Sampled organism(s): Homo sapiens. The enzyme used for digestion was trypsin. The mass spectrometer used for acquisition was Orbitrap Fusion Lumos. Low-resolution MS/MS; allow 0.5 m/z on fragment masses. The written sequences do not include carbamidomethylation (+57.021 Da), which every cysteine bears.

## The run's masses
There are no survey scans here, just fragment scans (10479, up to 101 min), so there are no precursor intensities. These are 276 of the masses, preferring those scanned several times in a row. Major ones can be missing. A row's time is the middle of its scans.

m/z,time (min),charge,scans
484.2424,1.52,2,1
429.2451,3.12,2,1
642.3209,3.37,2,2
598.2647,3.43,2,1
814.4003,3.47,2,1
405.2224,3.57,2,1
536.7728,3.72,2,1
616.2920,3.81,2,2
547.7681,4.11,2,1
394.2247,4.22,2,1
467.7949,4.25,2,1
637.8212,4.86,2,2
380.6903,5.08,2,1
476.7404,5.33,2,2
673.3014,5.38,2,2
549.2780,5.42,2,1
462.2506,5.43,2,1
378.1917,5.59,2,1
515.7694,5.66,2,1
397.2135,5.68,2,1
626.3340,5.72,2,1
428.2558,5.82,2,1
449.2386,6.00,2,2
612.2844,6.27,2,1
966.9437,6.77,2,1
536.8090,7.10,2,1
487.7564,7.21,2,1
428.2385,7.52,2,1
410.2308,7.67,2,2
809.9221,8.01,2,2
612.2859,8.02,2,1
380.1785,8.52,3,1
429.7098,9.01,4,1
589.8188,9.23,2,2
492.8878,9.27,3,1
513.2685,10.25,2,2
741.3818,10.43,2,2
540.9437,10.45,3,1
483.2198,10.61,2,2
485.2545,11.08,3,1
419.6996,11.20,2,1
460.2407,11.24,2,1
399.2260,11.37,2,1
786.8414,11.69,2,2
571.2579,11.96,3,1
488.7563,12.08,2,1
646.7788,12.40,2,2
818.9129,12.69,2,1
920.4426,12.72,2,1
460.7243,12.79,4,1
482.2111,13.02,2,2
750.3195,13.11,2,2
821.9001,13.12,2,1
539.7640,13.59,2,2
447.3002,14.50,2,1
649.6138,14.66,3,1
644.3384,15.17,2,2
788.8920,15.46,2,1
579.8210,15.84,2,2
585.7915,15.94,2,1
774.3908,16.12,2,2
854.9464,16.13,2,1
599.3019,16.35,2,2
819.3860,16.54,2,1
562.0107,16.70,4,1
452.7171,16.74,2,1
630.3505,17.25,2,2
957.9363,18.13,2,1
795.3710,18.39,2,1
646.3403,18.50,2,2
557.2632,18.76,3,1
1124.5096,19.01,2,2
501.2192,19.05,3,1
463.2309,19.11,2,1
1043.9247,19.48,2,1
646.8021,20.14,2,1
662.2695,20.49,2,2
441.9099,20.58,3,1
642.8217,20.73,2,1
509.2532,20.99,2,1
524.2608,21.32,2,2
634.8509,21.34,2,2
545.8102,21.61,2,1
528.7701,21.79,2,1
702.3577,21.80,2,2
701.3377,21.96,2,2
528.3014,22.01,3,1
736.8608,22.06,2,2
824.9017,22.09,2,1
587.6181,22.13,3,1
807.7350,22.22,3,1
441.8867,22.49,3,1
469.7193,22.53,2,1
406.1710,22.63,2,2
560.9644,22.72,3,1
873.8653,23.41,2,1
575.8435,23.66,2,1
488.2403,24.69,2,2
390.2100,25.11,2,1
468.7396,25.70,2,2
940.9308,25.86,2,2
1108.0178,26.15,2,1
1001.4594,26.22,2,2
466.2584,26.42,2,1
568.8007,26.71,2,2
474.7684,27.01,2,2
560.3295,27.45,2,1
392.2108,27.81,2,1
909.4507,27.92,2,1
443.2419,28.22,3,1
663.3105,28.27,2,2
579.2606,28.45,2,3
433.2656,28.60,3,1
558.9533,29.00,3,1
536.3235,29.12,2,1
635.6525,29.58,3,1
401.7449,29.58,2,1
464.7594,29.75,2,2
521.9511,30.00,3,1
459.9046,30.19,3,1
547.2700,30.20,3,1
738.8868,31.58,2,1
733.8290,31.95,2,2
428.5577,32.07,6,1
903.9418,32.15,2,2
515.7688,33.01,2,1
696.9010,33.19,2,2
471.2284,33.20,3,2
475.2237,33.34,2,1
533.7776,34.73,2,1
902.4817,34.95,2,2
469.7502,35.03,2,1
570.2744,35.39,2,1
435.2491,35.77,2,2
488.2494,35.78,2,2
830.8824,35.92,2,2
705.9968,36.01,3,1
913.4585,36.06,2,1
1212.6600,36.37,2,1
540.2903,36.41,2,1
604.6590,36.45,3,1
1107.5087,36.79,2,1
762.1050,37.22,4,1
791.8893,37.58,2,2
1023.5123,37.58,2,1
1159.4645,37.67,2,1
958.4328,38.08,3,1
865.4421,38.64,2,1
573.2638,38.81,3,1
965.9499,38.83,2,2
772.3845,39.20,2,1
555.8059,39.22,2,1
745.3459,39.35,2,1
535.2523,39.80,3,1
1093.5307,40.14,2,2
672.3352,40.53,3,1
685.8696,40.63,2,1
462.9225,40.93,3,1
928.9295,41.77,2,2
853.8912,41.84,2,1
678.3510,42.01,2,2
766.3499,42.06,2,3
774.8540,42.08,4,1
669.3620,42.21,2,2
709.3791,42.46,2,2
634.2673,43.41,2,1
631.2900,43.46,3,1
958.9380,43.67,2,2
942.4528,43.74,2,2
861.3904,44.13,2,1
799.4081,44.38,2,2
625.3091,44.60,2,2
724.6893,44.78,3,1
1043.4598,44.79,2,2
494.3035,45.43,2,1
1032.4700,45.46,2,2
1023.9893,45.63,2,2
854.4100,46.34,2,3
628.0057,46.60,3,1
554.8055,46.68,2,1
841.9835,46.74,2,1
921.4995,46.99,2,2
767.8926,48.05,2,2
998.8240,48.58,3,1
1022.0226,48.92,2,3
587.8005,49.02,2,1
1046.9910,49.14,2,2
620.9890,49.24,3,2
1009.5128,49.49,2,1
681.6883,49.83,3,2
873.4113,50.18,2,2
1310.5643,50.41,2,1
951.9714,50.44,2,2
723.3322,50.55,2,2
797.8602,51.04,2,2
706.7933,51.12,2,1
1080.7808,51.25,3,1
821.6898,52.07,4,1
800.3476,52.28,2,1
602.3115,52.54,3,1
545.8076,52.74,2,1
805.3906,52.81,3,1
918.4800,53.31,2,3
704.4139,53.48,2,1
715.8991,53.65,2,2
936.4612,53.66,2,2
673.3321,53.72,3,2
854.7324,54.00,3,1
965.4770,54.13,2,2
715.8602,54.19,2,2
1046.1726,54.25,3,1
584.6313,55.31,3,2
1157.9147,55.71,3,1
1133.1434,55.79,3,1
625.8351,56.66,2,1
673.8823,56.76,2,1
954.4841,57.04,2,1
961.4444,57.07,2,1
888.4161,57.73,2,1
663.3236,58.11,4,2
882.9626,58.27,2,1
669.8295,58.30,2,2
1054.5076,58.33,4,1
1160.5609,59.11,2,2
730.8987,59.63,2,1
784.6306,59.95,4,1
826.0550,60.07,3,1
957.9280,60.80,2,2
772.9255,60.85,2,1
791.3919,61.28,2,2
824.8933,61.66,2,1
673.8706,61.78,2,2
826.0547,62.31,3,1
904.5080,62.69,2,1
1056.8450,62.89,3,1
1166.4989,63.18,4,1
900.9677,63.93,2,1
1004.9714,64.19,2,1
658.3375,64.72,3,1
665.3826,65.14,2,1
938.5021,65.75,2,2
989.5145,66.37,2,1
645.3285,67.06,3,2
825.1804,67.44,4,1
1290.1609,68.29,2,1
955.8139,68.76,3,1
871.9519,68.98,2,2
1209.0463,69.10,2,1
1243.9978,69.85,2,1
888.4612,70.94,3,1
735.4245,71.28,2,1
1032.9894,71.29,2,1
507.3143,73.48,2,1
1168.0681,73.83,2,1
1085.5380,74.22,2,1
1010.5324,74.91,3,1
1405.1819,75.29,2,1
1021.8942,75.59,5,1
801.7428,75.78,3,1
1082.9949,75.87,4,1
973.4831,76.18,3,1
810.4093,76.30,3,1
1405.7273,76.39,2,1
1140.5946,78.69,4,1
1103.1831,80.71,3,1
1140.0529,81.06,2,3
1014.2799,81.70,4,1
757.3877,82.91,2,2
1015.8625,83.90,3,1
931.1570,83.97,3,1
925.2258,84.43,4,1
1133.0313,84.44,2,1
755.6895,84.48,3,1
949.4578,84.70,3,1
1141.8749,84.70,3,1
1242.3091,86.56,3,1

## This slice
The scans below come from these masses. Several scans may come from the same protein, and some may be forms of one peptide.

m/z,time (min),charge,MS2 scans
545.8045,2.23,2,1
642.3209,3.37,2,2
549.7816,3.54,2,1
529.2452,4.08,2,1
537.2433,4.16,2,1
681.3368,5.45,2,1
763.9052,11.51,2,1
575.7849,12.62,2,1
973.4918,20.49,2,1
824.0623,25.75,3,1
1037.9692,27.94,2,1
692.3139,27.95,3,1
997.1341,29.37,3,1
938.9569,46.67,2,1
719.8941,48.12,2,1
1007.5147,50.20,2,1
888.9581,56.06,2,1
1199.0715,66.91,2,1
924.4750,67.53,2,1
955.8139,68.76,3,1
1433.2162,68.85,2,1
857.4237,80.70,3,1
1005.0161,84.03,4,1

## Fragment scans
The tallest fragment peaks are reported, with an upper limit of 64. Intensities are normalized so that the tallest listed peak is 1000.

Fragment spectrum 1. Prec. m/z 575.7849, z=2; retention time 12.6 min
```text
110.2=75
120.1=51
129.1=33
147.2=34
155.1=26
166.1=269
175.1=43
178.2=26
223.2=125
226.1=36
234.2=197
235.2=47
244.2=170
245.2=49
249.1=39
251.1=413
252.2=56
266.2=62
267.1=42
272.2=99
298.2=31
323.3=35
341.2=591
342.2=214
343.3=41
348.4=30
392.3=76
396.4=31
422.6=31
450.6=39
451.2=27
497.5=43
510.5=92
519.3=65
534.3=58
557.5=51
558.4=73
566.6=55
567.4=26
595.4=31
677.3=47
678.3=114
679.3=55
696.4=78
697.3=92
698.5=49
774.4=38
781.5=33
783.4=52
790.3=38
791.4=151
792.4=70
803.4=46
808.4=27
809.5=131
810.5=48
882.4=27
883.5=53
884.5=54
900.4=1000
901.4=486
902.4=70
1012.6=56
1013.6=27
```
Best candidate: IHPSYTNYR, 0.95
Fragment annotation:
175.1,y1
803.4,y6
900.4,y7
251.1,b2
882.4,y7-H2O
510.5,y8-H2O^2+
234.2,b2-NH3
341.2,b6-H2O^2+
223.2,a2
110.2,imm H
901.4,y7 13C

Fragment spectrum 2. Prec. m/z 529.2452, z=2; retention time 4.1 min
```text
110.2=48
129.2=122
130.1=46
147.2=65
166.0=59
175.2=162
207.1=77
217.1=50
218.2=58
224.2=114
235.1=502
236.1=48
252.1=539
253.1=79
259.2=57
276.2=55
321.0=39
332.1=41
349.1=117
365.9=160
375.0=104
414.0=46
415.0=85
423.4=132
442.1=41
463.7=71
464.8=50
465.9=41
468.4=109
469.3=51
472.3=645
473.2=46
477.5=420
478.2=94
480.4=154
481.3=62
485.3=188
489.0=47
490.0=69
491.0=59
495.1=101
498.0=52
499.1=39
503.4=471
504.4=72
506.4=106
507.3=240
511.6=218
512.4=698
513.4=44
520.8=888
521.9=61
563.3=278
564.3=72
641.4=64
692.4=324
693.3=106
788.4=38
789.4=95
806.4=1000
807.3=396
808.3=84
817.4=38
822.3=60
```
Best candidate: NHNEGMVTR, 0.99
Fragment annotation:
175.2,y1
276.2,y2
506.4,y4
563.3,y5
692.4,y6
806.4,y7
472.3,y8^2+
252.1,b2
495.1,b4
259.2,y2-NH3
788.4,y7-H2O
789.4,y7-NH3
235.1,b2-NH3
349.1,b3-NH3
478.2,b4-NH3
224.2,a2
110.2,imm H
564.3,y5 13C
693.3,y6 13C
807.3,y7 13C

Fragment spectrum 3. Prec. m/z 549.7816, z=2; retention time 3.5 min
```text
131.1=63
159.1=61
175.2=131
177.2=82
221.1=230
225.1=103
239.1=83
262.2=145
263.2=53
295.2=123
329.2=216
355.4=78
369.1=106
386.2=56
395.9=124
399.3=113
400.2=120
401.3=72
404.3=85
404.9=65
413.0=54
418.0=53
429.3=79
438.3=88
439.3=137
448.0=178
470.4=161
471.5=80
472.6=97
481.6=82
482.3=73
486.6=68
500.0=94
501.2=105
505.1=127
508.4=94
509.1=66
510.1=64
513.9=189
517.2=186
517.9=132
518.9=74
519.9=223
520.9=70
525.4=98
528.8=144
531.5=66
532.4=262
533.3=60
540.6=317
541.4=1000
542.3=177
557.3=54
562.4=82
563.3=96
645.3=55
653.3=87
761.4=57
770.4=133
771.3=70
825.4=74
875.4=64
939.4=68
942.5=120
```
Best candidate: GFSHQGRPGR, 0.99
Fragment annotation:
175.2,y1
329.2,y3
404.3,y7^2+
448.0,y8^2+
429.3,b4
557.3,b5
770.4,b7
525.4,y5-NH3
653.3,y6-NH3
177.2,a2
540.6,p-H2O^2+
771.3,b7 13C

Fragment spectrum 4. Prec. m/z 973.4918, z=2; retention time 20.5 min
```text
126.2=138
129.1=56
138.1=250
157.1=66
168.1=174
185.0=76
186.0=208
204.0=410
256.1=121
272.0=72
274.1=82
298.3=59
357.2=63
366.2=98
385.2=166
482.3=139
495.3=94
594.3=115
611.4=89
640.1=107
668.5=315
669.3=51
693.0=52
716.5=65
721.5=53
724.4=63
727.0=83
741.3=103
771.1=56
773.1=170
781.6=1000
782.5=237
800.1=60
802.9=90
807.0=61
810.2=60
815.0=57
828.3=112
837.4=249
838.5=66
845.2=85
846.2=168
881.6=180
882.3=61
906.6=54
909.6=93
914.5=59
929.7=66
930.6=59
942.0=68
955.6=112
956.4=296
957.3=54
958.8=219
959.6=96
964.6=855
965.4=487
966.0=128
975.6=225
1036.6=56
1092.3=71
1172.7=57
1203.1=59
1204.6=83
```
Best candidate: SPAEPEGGPASEGAARPLPR, 0.99
Fragment annotation:
272.0,y2
837.4,y8
640.1,y13^2+
846.2,y17^2+
881.6,y18^2+
185.0,b2
256.1,b3
1036.6,y10-NH3
1204.6,y12-NH3
357.2,a4
385.2,b4 or y3
482.3,y4 or b5
611.4,b6 or y12^2+
668.5,b7 or y14^2+
781.6,y16^2+ or b17^2+
964.6,p-H2O^2+
838.5,y8 13C

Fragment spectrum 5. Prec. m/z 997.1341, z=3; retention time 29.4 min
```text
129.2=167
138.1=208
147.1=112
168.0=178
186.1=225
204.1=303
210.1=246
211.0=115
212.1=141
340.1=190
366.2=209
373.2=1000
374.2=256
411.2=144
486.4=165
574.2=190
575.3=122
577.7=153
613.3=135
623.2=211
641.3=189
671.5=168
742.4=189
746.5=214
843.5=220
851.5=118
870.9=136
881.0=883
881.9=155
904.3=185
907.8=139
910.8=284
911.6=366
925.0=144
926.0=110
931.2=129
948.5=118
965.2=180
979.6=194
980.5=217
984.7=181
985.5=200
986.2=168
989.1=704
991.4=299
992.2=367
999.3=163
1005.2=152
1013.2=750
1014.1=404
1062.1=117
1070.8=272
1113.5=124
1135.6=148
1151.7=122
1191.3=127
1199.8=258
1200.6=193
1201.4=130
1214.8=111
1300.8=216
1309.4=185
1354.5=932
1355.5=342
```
Best candidate: EANNYEEDPNKPTSWTENQAGKIPEK, 0.99
Fragment annotation:
147.1,y1
373.2,y3
486.4,y4
671.5,y6
742.4,y7
984.7,y9
1113.5,y10
1214.8,y11
843.5,y15^2+
907.8,y16^2+
1013.2,y18^2+
1070.8,y19^2+
1199.8,y21^2+
1309.4,b23^2+
129.2,y1-H2O
411.2,b4-H2O
574.2,b5-H2O
991.4,p-H2O^3+
374.2,y3 13C

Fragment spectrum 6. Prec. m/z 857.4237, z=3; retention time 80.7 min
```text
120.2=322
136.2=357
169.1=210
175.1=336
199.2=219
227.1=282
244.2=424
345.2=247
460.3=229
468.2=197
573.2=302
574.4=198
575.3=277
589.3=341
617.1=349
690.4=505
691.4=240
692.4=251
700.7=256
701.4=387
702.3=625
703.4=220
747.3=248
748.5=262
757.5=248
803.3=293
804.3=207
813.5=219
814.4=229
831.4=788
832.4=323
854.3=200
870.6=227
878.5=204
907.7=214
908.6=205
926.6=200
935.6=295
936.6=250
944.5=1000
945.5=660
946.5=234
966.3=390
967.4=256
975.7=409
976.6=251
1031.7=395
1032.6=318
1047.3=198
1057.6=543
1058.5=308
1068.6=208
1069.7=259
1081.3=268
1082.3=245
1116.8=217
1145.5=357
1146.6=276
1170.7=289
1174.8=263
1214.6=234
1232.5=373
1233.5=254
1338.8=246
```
Best candidate: RDTMADGPWDSPALILELEDAVR, 0.99
Fragment annotation:
175.1,y1
345.2,y3
460.3,y4
589.3,y5
702.3,y6
831.4,y7
944.5,y8
1057.6,y9
1170.7,y10
1338.8,y12
575.3,b5
690.4,b6
747.3,b7
1145.5,b10
573.2,b10^2+
1232.5,b11
617.1,b11^2+
700.7,b13^2+
757.5,b14^2+
870.6,b16^2+
748.5,b14-H2O^2+
244.2,a2
691.4,b6 13C
703.4,y6 13C
832.4,y7 13C
945.5,y8 13C
1058.5,y9 13C
1146.6,b10 13C
1233.5,b11 13C

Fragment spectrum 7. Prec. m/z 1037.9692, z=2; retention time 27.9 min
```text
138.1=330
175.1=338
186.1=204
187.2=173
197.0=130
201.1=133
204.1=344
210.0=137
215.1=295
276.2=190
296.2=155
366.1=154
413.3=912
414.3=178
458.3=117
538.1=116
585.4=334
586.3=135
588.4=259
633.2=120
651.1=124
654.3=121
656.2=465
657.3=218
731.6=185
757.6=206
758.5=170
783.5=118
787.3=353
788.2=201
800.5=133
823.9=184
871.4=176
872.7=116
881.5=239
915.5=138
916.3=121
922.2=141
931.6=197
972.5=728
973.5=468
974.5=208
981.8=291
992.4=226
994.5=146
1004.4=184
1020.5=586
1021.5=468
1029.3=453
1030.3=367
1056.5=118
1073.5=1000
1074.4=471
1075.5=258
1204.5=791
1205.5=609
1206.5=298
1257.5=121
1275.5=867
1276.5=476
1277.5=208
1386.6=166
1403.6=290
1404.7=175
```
Best candidate: LTVDDQQAMTGQMAGDHTR, 0.99
Fragment annotation:
175.1,y1
276.2,y2
413.3,y3
585.4,y5
656.2,y6
787.3,y7
915.5,y8
972.5,y9
1073.5,y10
1204.5,y11
1275.5,y12
1403.6,y13
823.9,y15^2+
881.5,y16^2+
215.1,b2
800.5,b7
871.4,b8
1056.5,y10-NH3
1257.5,y12-H2O
1386.6,y13-NH3
197.0,b2-H2O
296.2,b3-H2O
654.3,b6-H2O
783.5,b7-NH3
1029.3,p-H2O^2+
414.3,y3 13C
586.3,y5 13C
657.3,y6 13C
788.2,y7 13C
973.5,y9 13C
1074.4,y10 13C
1205.5,y11 13C
1276.5,y12 13C
1404.7,y13 13C

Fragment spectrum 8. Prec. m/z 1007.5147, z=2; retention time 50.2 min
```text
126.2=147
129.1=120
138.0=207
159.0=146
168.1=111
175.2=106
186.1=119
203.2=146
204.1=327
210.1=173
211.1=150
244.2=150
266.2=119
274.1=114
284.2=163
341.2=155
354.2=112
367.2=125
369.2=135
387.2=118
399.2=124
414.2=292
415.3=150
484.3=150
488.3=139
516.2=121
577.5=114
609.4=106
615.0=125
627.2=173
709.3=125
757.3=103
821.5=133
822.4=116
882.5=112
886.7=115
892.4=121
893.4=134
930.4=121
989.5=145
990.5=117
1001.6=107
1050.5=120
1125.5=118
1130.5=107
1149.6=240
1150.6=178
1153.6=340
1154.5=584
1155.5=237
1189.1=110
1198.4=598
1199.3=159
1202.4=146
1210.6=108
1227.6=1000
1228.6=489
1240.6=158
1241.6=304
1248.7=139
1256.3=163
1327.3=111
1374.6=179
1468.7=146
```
Best candidate: SHEFHAINGMIYSLPGLK, 0.85
Fragment annotation:
414.2,y4
757.3,y14^2+
354.2,b3
709.3,b6
129.1,y1-H2O

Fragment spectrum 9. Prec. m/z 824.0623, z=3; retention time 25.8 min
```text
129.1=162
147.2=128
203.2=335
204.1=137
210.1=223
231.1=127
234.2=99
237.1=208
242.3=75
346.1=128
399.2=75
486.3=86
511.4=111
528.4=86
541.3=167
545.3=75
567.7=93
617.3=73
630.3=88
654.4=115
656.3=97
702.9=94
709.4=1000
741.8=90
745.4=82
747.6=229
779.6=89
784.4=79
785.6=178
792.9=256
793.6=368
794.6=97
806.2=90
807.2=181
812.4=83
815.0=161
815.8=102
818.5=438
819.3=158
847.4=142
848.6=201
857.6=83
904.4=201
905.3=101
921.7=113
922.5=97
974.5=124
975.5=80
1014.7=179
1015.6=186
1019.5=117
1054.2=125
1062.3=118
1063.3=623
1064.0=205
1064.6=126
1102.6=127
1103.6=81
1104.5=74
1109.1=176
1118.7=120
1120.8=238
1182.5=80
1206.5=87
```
Best candidate: MVDPGEEQPTQENPKENTLVSK, 0.90
Fragment annotation:
147.2,y1
234.2,y2
1015.6,y9
630.3,y11^2+
792.9,y14^2+
921.7,y16^2+
1014.7,y18^2+
1063.3,y19^2+
709.4,y19^3+
1120.8,y20^2+
747.6,y20^3+
231.1,b2
346.1,b3
129.1,y1-H2O
203.2,a2

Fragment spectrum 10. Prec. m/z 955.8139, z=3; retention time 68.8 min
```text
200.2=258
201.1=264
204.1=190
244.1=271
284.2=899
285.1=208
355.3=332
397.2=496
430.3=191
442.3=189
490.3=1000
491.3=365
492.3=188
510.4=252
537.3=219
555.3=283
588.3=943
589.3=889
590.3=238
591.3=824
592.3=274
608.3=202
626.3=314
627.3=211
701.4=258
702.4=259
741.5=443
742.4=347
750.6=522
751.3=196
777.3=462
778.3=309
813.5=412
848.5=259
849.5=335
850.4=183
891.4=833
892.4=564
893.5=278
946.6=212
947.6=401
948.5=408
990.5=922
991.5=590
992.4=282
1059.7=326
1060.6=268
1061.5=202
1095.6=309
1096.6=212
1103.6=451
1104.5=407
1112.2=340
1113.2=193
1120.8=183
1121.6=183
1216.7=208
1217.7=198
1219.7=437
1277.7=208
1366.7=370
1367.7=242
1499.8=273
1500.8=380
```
Best candidate: EAAPSVAPSGLSGGGGAPGELIVNWTPMSR, 0.90
Fragment annotation:
490.3,y4
591.3,y5
777.3,y6
891.4,y7
990.5,y8
1103.6,y9
1216.7,y10
1499.8,y13
750.6,y13^2+
1120.8,y23^2+
201.1,b2
555.3,b6
626.3,b7
1366.7,b17
537.3,b6-H2O
608.3,b7-H2O
849.5,b10-H2O
1277.7,b16-H2O
244.1,a3 or y2-H2O
491.3,y4 13C
592.3,y5 13C
850.4,b10-H2O 13C
892.4,y7 13C
991.5,y8 13C
1217.7,y10 13C
1367.7,b17 13C

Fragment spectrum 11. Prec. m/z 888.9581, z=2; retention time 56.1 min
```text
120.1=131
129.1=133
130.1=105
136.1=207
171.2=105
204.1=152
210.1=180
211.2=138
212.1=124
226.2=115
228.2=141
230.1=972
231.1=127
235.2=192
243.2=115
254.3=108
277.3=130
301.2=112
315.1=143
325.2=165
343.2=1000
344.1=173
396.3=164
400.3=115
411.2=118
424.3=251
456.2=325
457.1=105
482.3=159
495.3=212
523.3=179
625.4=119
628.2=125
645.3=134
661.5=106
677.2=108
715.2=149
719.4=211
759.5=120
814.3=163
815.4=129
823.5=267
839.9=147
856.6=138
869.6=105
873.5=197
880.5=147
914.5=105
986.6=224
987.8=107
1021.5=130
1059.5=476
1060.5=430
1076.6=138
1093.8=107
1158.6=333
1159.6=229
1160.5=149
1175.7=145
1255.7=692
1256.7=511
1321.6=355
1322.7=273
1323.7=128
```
Best candidate: DNLLYVWNNYHVVK, 0.99
Fragment annotation:
482.3,y4
645.3,y5
759.5,y6
873.5,y7
1059.5,y8
1158.6,y9
1321.6,y10
661.5,y10^2+
230.1,b2
343.2,b3
456.2,b4
129.1,y1-H2O
228.2,y2-H2O
325.2,b3-H2O
315.1,a3
136.1,imm Y
457.1,b4 13C
1159.6,y9 13C
1322.7,y10 13C

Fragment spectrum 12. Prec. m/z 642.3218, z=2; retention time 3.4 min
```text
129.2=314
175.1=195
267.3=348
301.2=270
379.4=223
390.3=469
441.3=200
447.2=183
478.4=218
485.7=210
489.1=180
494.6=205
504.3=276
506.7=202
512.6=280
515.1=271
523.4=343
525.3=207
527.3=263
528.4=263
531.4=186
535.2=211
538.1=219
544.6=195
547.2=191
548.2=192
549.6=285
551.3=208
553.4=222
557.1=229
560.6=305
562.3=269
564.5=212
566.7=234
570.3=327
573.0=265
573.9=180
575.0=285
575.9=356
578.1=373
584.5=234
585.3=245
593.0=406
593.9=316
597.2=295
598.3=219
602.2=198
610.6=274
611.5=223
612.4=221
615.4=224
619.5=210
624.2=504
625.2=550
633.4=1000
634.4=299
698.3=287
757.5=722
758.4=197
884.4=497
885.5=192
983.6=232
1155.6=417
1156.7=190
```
Best candidate: KGDVSVQEHER, 0.99
Fragment annotation:
175.1,y1
441.3,y3
570.3,y4
698.3,y5
884.4,y7
983.6,y8
1155.6,y10
578.1,y10^2+
301.2,b3
633.4,p-H2O^2+
885.5,y7 13C
1156.7,y10 13C

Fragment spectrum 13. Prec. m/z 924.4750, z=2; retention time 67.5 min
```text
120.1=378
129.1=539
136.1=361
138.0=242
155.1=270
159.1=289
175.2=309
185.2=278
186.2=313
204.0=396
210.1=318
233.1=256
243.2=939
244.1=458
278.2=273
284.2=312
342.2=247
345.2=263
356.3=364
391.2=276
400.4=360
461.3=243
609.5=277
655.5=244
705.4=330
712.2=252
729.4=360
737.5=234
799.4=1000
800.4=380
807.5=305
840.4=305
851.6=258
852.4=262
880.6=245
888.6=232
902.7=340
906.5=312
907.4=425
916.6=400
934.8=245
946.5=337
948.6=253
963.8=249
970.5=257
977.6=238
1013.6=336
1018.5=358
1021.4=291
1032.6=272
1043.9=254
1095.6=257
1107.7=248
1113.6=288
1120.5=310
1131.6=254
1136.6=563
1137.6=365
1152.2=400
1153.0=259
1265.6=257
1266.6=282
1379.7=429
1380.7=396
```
Best candidate: LEIINEDDVEAYVGLR, 0.99
Fragment annotation:
175.2,y1
345.2,y3
807.5,y7
906.5,y8
1021.4,y9
1136.6,y10
1265.6,y11
1379.7,y12
243.2,b2
356.3,b3
712.2,b6
888.6,y8-H2O
136.1,imm Y
1137.6,y10 13C
1380.7,y12 13C

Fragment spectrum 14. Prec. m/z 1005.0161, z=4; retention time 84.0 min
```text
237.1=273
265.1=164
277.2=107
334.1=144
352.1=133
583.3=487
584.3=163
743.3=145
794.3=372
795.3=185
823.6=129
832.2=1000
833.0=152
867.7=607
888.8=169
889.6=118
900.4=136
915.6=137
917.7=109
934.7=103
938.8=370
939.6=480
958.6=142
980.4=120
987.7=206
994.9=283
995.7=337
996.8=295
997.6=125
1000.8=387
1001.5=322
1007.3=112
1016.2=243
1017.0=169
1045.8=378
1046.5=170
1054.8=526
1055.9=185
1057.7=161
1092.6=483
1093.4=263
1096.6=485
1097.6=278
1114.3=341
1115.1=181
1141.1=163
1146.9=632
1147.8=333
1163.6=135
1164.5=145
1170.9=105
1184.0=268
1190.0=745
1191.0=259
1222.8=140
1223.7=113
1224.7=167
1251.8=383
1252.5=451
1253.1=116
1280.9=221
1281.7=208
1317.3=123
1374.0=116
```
Best candidate: TYSVEYLDSSKLAGYLHTLVQNLVNNGYVRDETVR, 0.99
Fragment annotation:
938.8,y16^2+
994.9,y17^2+
1045.8,y18^2+
1114.3,y19^2+
1170.9,y20^2+
1252.5,y21^2+
1280.9,y22^2+
915.6,y24^3+
958.6,y25^3+
1054.8,y28^3+
1092.6,y29^3+
1146.9,y30^3+
1190.0,y31^3+
1222.8,y32^3+
265.1,b2
352.1,b3
743.3,b6
334.1,b3-H2O
237.1,a2
1000.8,p-H2O^4+

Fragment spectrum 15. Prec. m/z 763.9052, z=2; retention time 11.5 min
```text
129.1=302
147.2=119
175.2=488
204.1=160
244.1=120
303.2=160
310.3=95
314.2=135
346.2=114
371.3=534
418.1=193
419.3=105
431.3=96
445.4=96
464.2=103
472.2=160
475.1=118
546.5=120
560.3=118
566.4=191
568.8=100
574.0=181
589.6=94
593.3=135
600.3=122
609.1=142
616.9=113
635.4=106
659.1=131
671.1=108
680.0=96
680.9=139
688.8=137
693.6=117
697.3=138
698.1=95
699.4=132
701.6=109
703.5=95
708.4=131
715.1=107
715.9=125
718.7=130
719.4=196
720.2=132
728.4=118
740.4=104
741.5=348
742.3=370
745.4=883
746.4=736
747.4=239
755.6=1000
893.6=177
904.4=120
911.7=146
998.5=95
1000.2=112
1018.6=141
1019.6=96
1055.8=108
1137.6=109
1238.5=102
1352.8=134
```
Best candidate: WGCAAAGKPRPTVR, 0.99
Fragment annotation:
175.2,y1
472.2,y4
671.1,y13^2+
244.1,b2
475.1,b4
1352.8,b13
708.4,y6-NH3

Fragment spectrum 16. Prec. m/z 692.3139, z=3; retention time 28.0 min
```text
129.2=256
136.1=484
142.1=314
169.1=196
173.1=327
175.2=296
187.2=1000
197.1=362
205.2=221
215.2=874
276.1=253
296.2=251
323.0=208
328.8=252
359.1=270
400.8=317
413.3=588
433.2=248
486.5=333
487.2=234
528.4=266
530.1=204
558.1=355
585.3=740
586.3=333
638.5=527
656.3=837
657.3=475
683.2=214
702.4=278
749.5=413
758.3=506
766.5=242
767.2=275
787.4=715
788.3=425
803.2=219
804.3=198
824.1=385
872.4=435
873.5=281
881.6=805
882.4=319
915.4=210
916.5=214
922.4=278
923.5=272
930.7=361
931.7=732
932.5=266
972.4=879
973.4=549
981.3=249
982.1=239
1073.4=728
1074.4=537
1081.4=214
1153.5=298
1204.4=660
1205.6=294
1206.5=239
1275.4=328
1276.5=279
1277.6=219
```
The same neutral mass as scan 7, in a different charge state and at about the same time. The peaks in common include scan 7's y7, y8, y9, y10, y11, y12, y15^2+ and y16^2+.
Best candidate: LTVDDQQAMTGQMAGDHTR, 0.99
Fragment annotation:
175.2,y1
276.1,y2
413.3,y3
585.3,y5
656.3,y6
328.8,y6^2+
787.4,y7
915.4,y8
972.4,y9
1073.4,y10
1204.4,y11
1275.4,y12
638.5,y12^2+
702.4,y13^2+
766.5,y14^2+
824.1,y15^2+
881.6,y16^2+
930.7,y17^2+
981.3,y18^2+
215.2,b2
197.1,b2-H2O
296.2,b3-H2O
187.2,a2
528.4,y10-H2O^2+ or y4
922.4,y17-NH3^2+ or y17-H2O^2+
586.3,y5 13C
657.3,y6 13C
788.3,y7 13C
973.4,y9 13C
1074.4,y10 13C
1205.6,y11 13C
1276.5,y12 13C

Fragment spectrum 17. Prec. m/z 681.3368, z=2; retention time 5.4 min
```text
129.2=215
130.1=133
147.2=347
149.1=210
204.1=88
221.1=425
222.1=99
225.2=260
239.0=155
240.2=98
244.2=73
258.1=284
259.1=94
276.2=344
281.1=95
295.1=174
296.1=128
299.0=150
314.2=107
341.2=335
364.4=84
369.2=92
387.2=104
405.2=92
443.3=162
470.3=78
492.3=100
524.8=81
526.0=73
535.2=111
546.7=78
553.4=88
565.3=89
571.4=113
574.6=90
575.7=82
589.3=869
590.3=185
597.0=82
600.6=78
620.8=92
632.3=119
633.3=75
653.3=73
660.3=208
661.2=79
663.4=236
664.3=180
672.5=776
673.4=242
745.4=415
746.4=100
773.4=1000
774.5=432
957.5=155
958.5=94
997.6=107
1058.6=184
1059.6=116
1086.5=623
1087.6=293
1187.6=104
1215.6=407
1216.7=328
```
Best candidate: RSSQGGSLPSEEK, 0.99
Fragment annotation:
147.2,y1
276.2,y2
405.2,y3
492.3,y4
589.3,y5
244.2,b2
660.3,b7
773.4,b8
957.5,b10
1086.5,b11
1215.6,b12
258.1,y2-H2O
314.2,b3-NH3
470.3,b10-H2O^2+
129.2,a1
632.3,a7
387.2,y3-H2O or b8^2+
1187.6,y12-H2O or a12
672.5,p-H2O^2+
590.3,y5 13C
661.2,b7 13C
774.5,b8 13C
958.5,b10 13C
1087.6,b11 13C
1216.7,b12 13C

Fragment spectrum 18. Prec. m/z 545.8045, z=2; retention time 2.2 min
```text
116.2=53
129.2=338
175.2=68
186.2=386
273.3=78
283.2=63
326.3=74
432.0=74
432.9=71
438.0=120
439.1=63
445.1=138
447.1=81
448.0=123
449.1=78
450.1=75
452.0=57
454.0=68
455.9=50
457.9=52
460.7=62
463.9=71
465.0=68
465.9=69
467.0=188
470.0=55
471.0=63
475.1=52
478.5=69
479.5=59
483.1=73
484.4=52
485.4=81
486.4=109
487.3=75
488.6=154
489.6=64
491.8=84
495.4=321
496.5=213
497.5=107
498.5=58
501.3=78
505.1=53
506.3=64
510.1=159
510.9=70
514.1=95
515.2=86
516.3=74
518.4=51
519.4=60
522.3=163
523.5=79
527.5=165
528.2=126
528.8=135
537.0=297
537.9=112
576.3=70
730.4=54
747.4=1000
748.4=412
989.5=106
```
Best candidate: ASGKPKPSYR, 0.99
Fragment annotation:
175.2,y1
522.3,y4
747.4,y6
467.0,y8^2+
730.4,y6-NH3
326.3,b4-H2O
537.0,p-H2O^2+
748.4,y6 13C

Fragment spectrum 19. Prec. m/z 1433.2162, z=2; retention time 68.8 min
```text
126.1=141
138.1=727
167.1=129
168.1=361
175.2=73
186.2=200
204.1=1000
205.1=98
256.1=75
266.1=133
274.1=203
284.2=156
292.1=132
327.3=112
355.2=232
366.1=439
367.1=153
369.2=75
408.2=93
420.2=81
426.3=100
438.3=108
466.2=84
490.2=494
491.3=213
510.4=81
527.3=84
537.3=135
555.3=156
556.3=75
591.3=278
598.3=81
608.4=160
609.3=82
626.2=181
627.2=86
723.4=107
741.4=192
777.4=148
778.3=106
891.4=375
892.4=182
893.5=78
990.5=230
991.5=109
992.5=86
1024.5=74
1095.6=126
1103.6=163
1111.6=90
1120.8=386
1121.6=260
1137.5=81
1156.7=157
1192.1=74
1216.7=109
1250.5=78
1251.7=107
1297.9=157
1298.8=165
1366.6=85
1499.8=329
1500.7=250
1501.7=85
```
The same neutral mass as scan 10, in a different charge state and at about the same time. Recurring here: scan 10's y5, y6, y7, y8, y9, y10, y13 and y23^2+.
Best candidate: EAAPSVAPSGLSGGGGAPGELIVNWTPMSR, 0.90
Fragment annotation:
175.2,y1
490.2,y4
591.3,y5
777.4,y6
891.4,y7
990.5,y8
1103.6,y9
1216.7,y10
1499.8,y13
1120.8,y23^2+
1297.9,y27^2+
369.2,b4
555.3,b6
626.2,b7
723.4,b8
1366.6,b17
438.3,b5-H2O
537.3,b6-H2O
608.4,b7-H2O
527.3,a6
598.3,a7
491.3,y4 13C
556.3,b6 13C
609.3,b7-H2O 13C
627.2,b7 13C
892.4,y7 13C
991.5,y8 13C
1500.7,y13 13C

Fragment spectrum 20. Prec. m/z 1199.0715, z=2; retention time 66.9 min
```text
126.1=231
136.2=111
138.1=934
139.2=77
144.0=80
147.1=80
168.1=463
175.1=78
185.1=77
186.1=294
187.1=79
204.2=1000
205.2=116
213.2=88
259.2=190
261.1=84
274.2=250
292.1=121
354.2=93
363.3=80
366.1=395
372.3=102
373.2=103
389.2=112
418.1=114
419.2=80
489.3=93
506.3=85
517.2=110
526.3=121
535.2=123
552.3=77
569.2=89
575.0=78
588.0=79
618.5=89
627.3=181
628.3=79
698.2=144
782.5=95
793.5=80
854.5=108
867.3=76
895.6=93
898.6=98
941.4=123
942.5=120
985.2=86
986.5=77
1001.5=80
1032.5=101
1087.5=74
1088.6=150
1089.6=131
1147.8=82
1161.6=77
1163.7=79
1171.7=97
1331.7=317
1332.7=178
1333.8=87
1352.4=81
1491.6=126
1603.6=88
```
Best candidate: EEIYFLNTNNAFSGVATYTDK, 0.90
Fragment annotation:
147.1,y1
363.3,y3
526.3,y4
627.3,y5
698.2,y6
854.5,y8
941.4,y9
1088.6,y10
259.2,b2
372.3,b3
535.2,b4
354.2,b3-H2O
517.2,b4-H2O
136.2,imm Y
628.3,y5 13C
1089.6,y10 13C

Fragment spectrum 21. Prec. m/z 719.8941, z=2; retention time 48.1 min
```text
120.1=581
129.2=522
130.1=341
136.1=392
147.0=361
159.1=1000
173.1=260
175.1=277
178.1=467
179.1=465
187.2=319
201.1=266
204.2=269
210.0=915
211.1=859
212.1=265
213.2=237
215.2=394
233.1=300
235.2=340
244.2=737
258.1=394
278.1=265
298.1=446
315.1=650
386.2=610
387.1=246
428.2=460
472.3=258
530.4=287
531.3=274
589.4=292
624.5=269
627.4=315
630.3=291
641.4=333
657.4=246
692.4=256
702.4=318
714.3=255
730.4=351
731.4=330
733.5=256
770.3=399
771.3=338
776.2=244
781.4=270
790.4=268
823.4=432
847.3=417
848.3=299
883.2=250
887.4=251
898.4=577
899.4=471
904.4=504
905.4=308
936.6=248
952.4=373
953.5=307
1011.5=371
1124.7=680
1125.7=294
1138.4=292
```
Best candidate: WQLIQEGVVPNR, 0.99
Fragment annotation:
175.1,y1
386.2,y3
641.4,y6
770.3,y7
898.4,y8
1011.5,y9
1124.7,y10
315.1,b2
428.2,b3
298.1,b2-NH3
781.4,b6-NH3
1125.7,y10 13C

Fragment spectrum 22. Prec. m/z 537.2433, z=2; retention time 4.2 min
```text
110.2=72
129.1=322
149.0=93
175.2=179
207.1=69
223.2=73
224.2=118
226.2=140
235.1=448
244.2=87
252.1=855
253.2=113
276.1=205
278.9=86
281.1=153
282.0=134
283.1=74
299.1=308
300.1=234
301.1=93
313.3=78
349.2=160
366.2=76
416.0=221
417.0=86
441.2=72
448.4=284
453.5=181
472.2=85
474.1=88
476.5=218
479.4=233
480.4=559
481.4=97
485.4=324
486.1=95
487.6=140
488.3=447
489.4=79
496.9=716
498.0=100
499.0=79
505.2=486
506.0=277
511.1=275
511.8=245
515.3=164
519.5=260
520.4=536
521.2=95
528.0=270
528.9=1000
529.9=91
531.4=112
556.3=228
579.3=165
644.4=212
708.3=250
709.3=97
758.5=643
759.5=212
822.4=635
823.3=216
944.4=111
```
Compared with scan 2, this peptide measures about 16.00 Da heavier. The peaks in common include scan 2's b2, y1 and y2. Moved by the same mass, divided by the ion's charge: that scan's y5 to 579.3, y6 to 708.3, y7 to 822.4, y8^2+ to 480.4.
Best candidate: NHNEGM(+15.99)VTR, 0.99
Fragment annotation:
175.2,y1
276.1,y2
579.3,y5
708.3,y6
822.4,y7
480.4,y8^2+
252.1,b2
366.2,b3
235.1,b2-NH3
349.2,b3-NH3
441.2,b8-H2O^2+
224.2,a2
110.2,imm H
709.3,y6 13C
823.3,y7 13C

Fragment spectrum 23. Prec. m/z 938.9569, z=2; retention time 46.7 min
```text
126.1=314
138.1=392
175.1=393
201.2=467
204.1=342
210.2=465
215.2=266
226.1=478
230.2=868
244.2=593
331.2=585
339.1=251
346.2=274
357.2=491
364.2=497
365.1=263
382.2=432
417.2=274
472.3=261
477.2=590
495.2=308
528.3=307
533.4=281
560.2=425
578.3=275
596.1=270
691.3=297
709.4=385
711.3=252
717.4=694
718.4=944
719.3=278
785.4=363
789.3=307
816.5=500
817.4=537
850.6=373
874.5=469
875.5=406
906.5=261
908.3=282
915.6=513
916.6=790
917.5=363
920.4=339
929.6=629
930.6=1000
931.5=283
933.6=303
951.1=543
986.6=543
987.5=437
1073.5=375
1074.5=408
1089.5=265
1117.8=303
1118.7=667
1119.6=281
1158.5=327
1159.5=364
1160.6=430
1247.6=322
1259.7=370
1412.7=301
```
Best candidate: VSADSQGGRAGSSSPSSALR, 0.90
Fragment annotation:
175.1,y1
533.4,y5
717.4,y7
709.4,y15^2+
986.6,b11
1073.5,b12
1160.6,b13
1247.6,b14
230.2,a3
987.5,b11 13C

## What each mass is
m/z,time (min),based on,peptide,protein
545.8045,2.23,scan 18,ASGKPKPSYR,CNTN3
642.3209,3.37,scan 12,KGDVSVQEHER,CNTN3
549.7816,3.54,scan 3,GFSHQGRPGR,SORCS1
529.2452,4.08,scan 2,NHNEGMVTR,CHGB
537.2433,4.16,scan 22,NHNEGM(+15.99)VTR,CHGB
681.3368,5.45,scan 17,RSSQGGSLPSEEK,CHGB
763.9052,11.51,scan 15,WGCAAAGKPRPTVR,CNTN2
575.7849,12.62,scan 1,IHPSYTNYR,PSG2
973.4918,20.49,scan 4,SPAEPEGGPASEGAARPLPR,CSF1
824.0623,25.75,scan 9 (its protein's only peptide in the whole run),MVDPGEEQPTQENPKENTLVSK,PCSK1 (rests on one peptide)
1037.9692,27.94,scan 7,LTVDDQQAMTGQMAGDHTR,NRXN1
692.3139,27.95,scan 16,LTVDDQQAMTGQMAGDHTR,NRXN1
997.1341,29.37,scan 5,EANNYEEDPNKPTSWTENQAGKIPEK,SCG3
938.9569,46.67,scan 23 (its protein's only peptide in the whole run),VSADSQGGRAGSSSPSSALR,Uncharacterized protein FLJ30774 (Q96NJ1) (rests on one peptide)
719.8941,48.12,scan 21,WQLIQEGVVPNR,SORCS1
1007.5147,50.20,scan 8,SHEFHAINGMIYSLPGLK,F5
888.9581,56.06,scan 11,DNLLYVWNNYHVVK,ADGRL3
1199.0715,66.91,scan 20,EEIYFLNTNNAFSGVATYTDK,CRTAC1
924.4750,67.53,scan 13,LEIINEDDVEAYVGLR,NTRK2
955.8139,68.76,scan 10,EAAPSVAPSGLSGGGGAPGELIVNWTPMSR,CNTN2
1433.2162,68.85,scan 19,EAAPSVAPSGLSGGGGAPGELIVNWTPMSR,CNTN2
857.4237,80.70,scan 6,RDTMADGPWDSPALILELEDAVR,NPTXR
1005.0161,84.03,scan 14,TYSVEYLDSSKLAGYLHTLVQNLVNNGYVRDETVR,LCAT

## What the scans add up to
- Scans 2, 17 and 22: 2 peptides of Secretogranin-1 (CHGB, P05060). These scans cover residues 27-35 and 292-304 of its 677 residues.
- Scans 3 and 21: 2 peptides of VPS10 domain-containing receptor SorCS1 (SORCS1, Q8WY21). These scans cover residues 55-64 and 306-317 of its 1168 residues.
- Scans 10, 15 and 19: 2 peptides of Contactin-2 (CNTN2, Q02246). These scans cover residues 346-359 and 707-736 of its 1040 residues.
- Scans 12 and 18: 2 peptides of Contactin-3 (CNTN3, Q9P232). These scans cover residues 341-350 and 445-455 of its 1028 residues.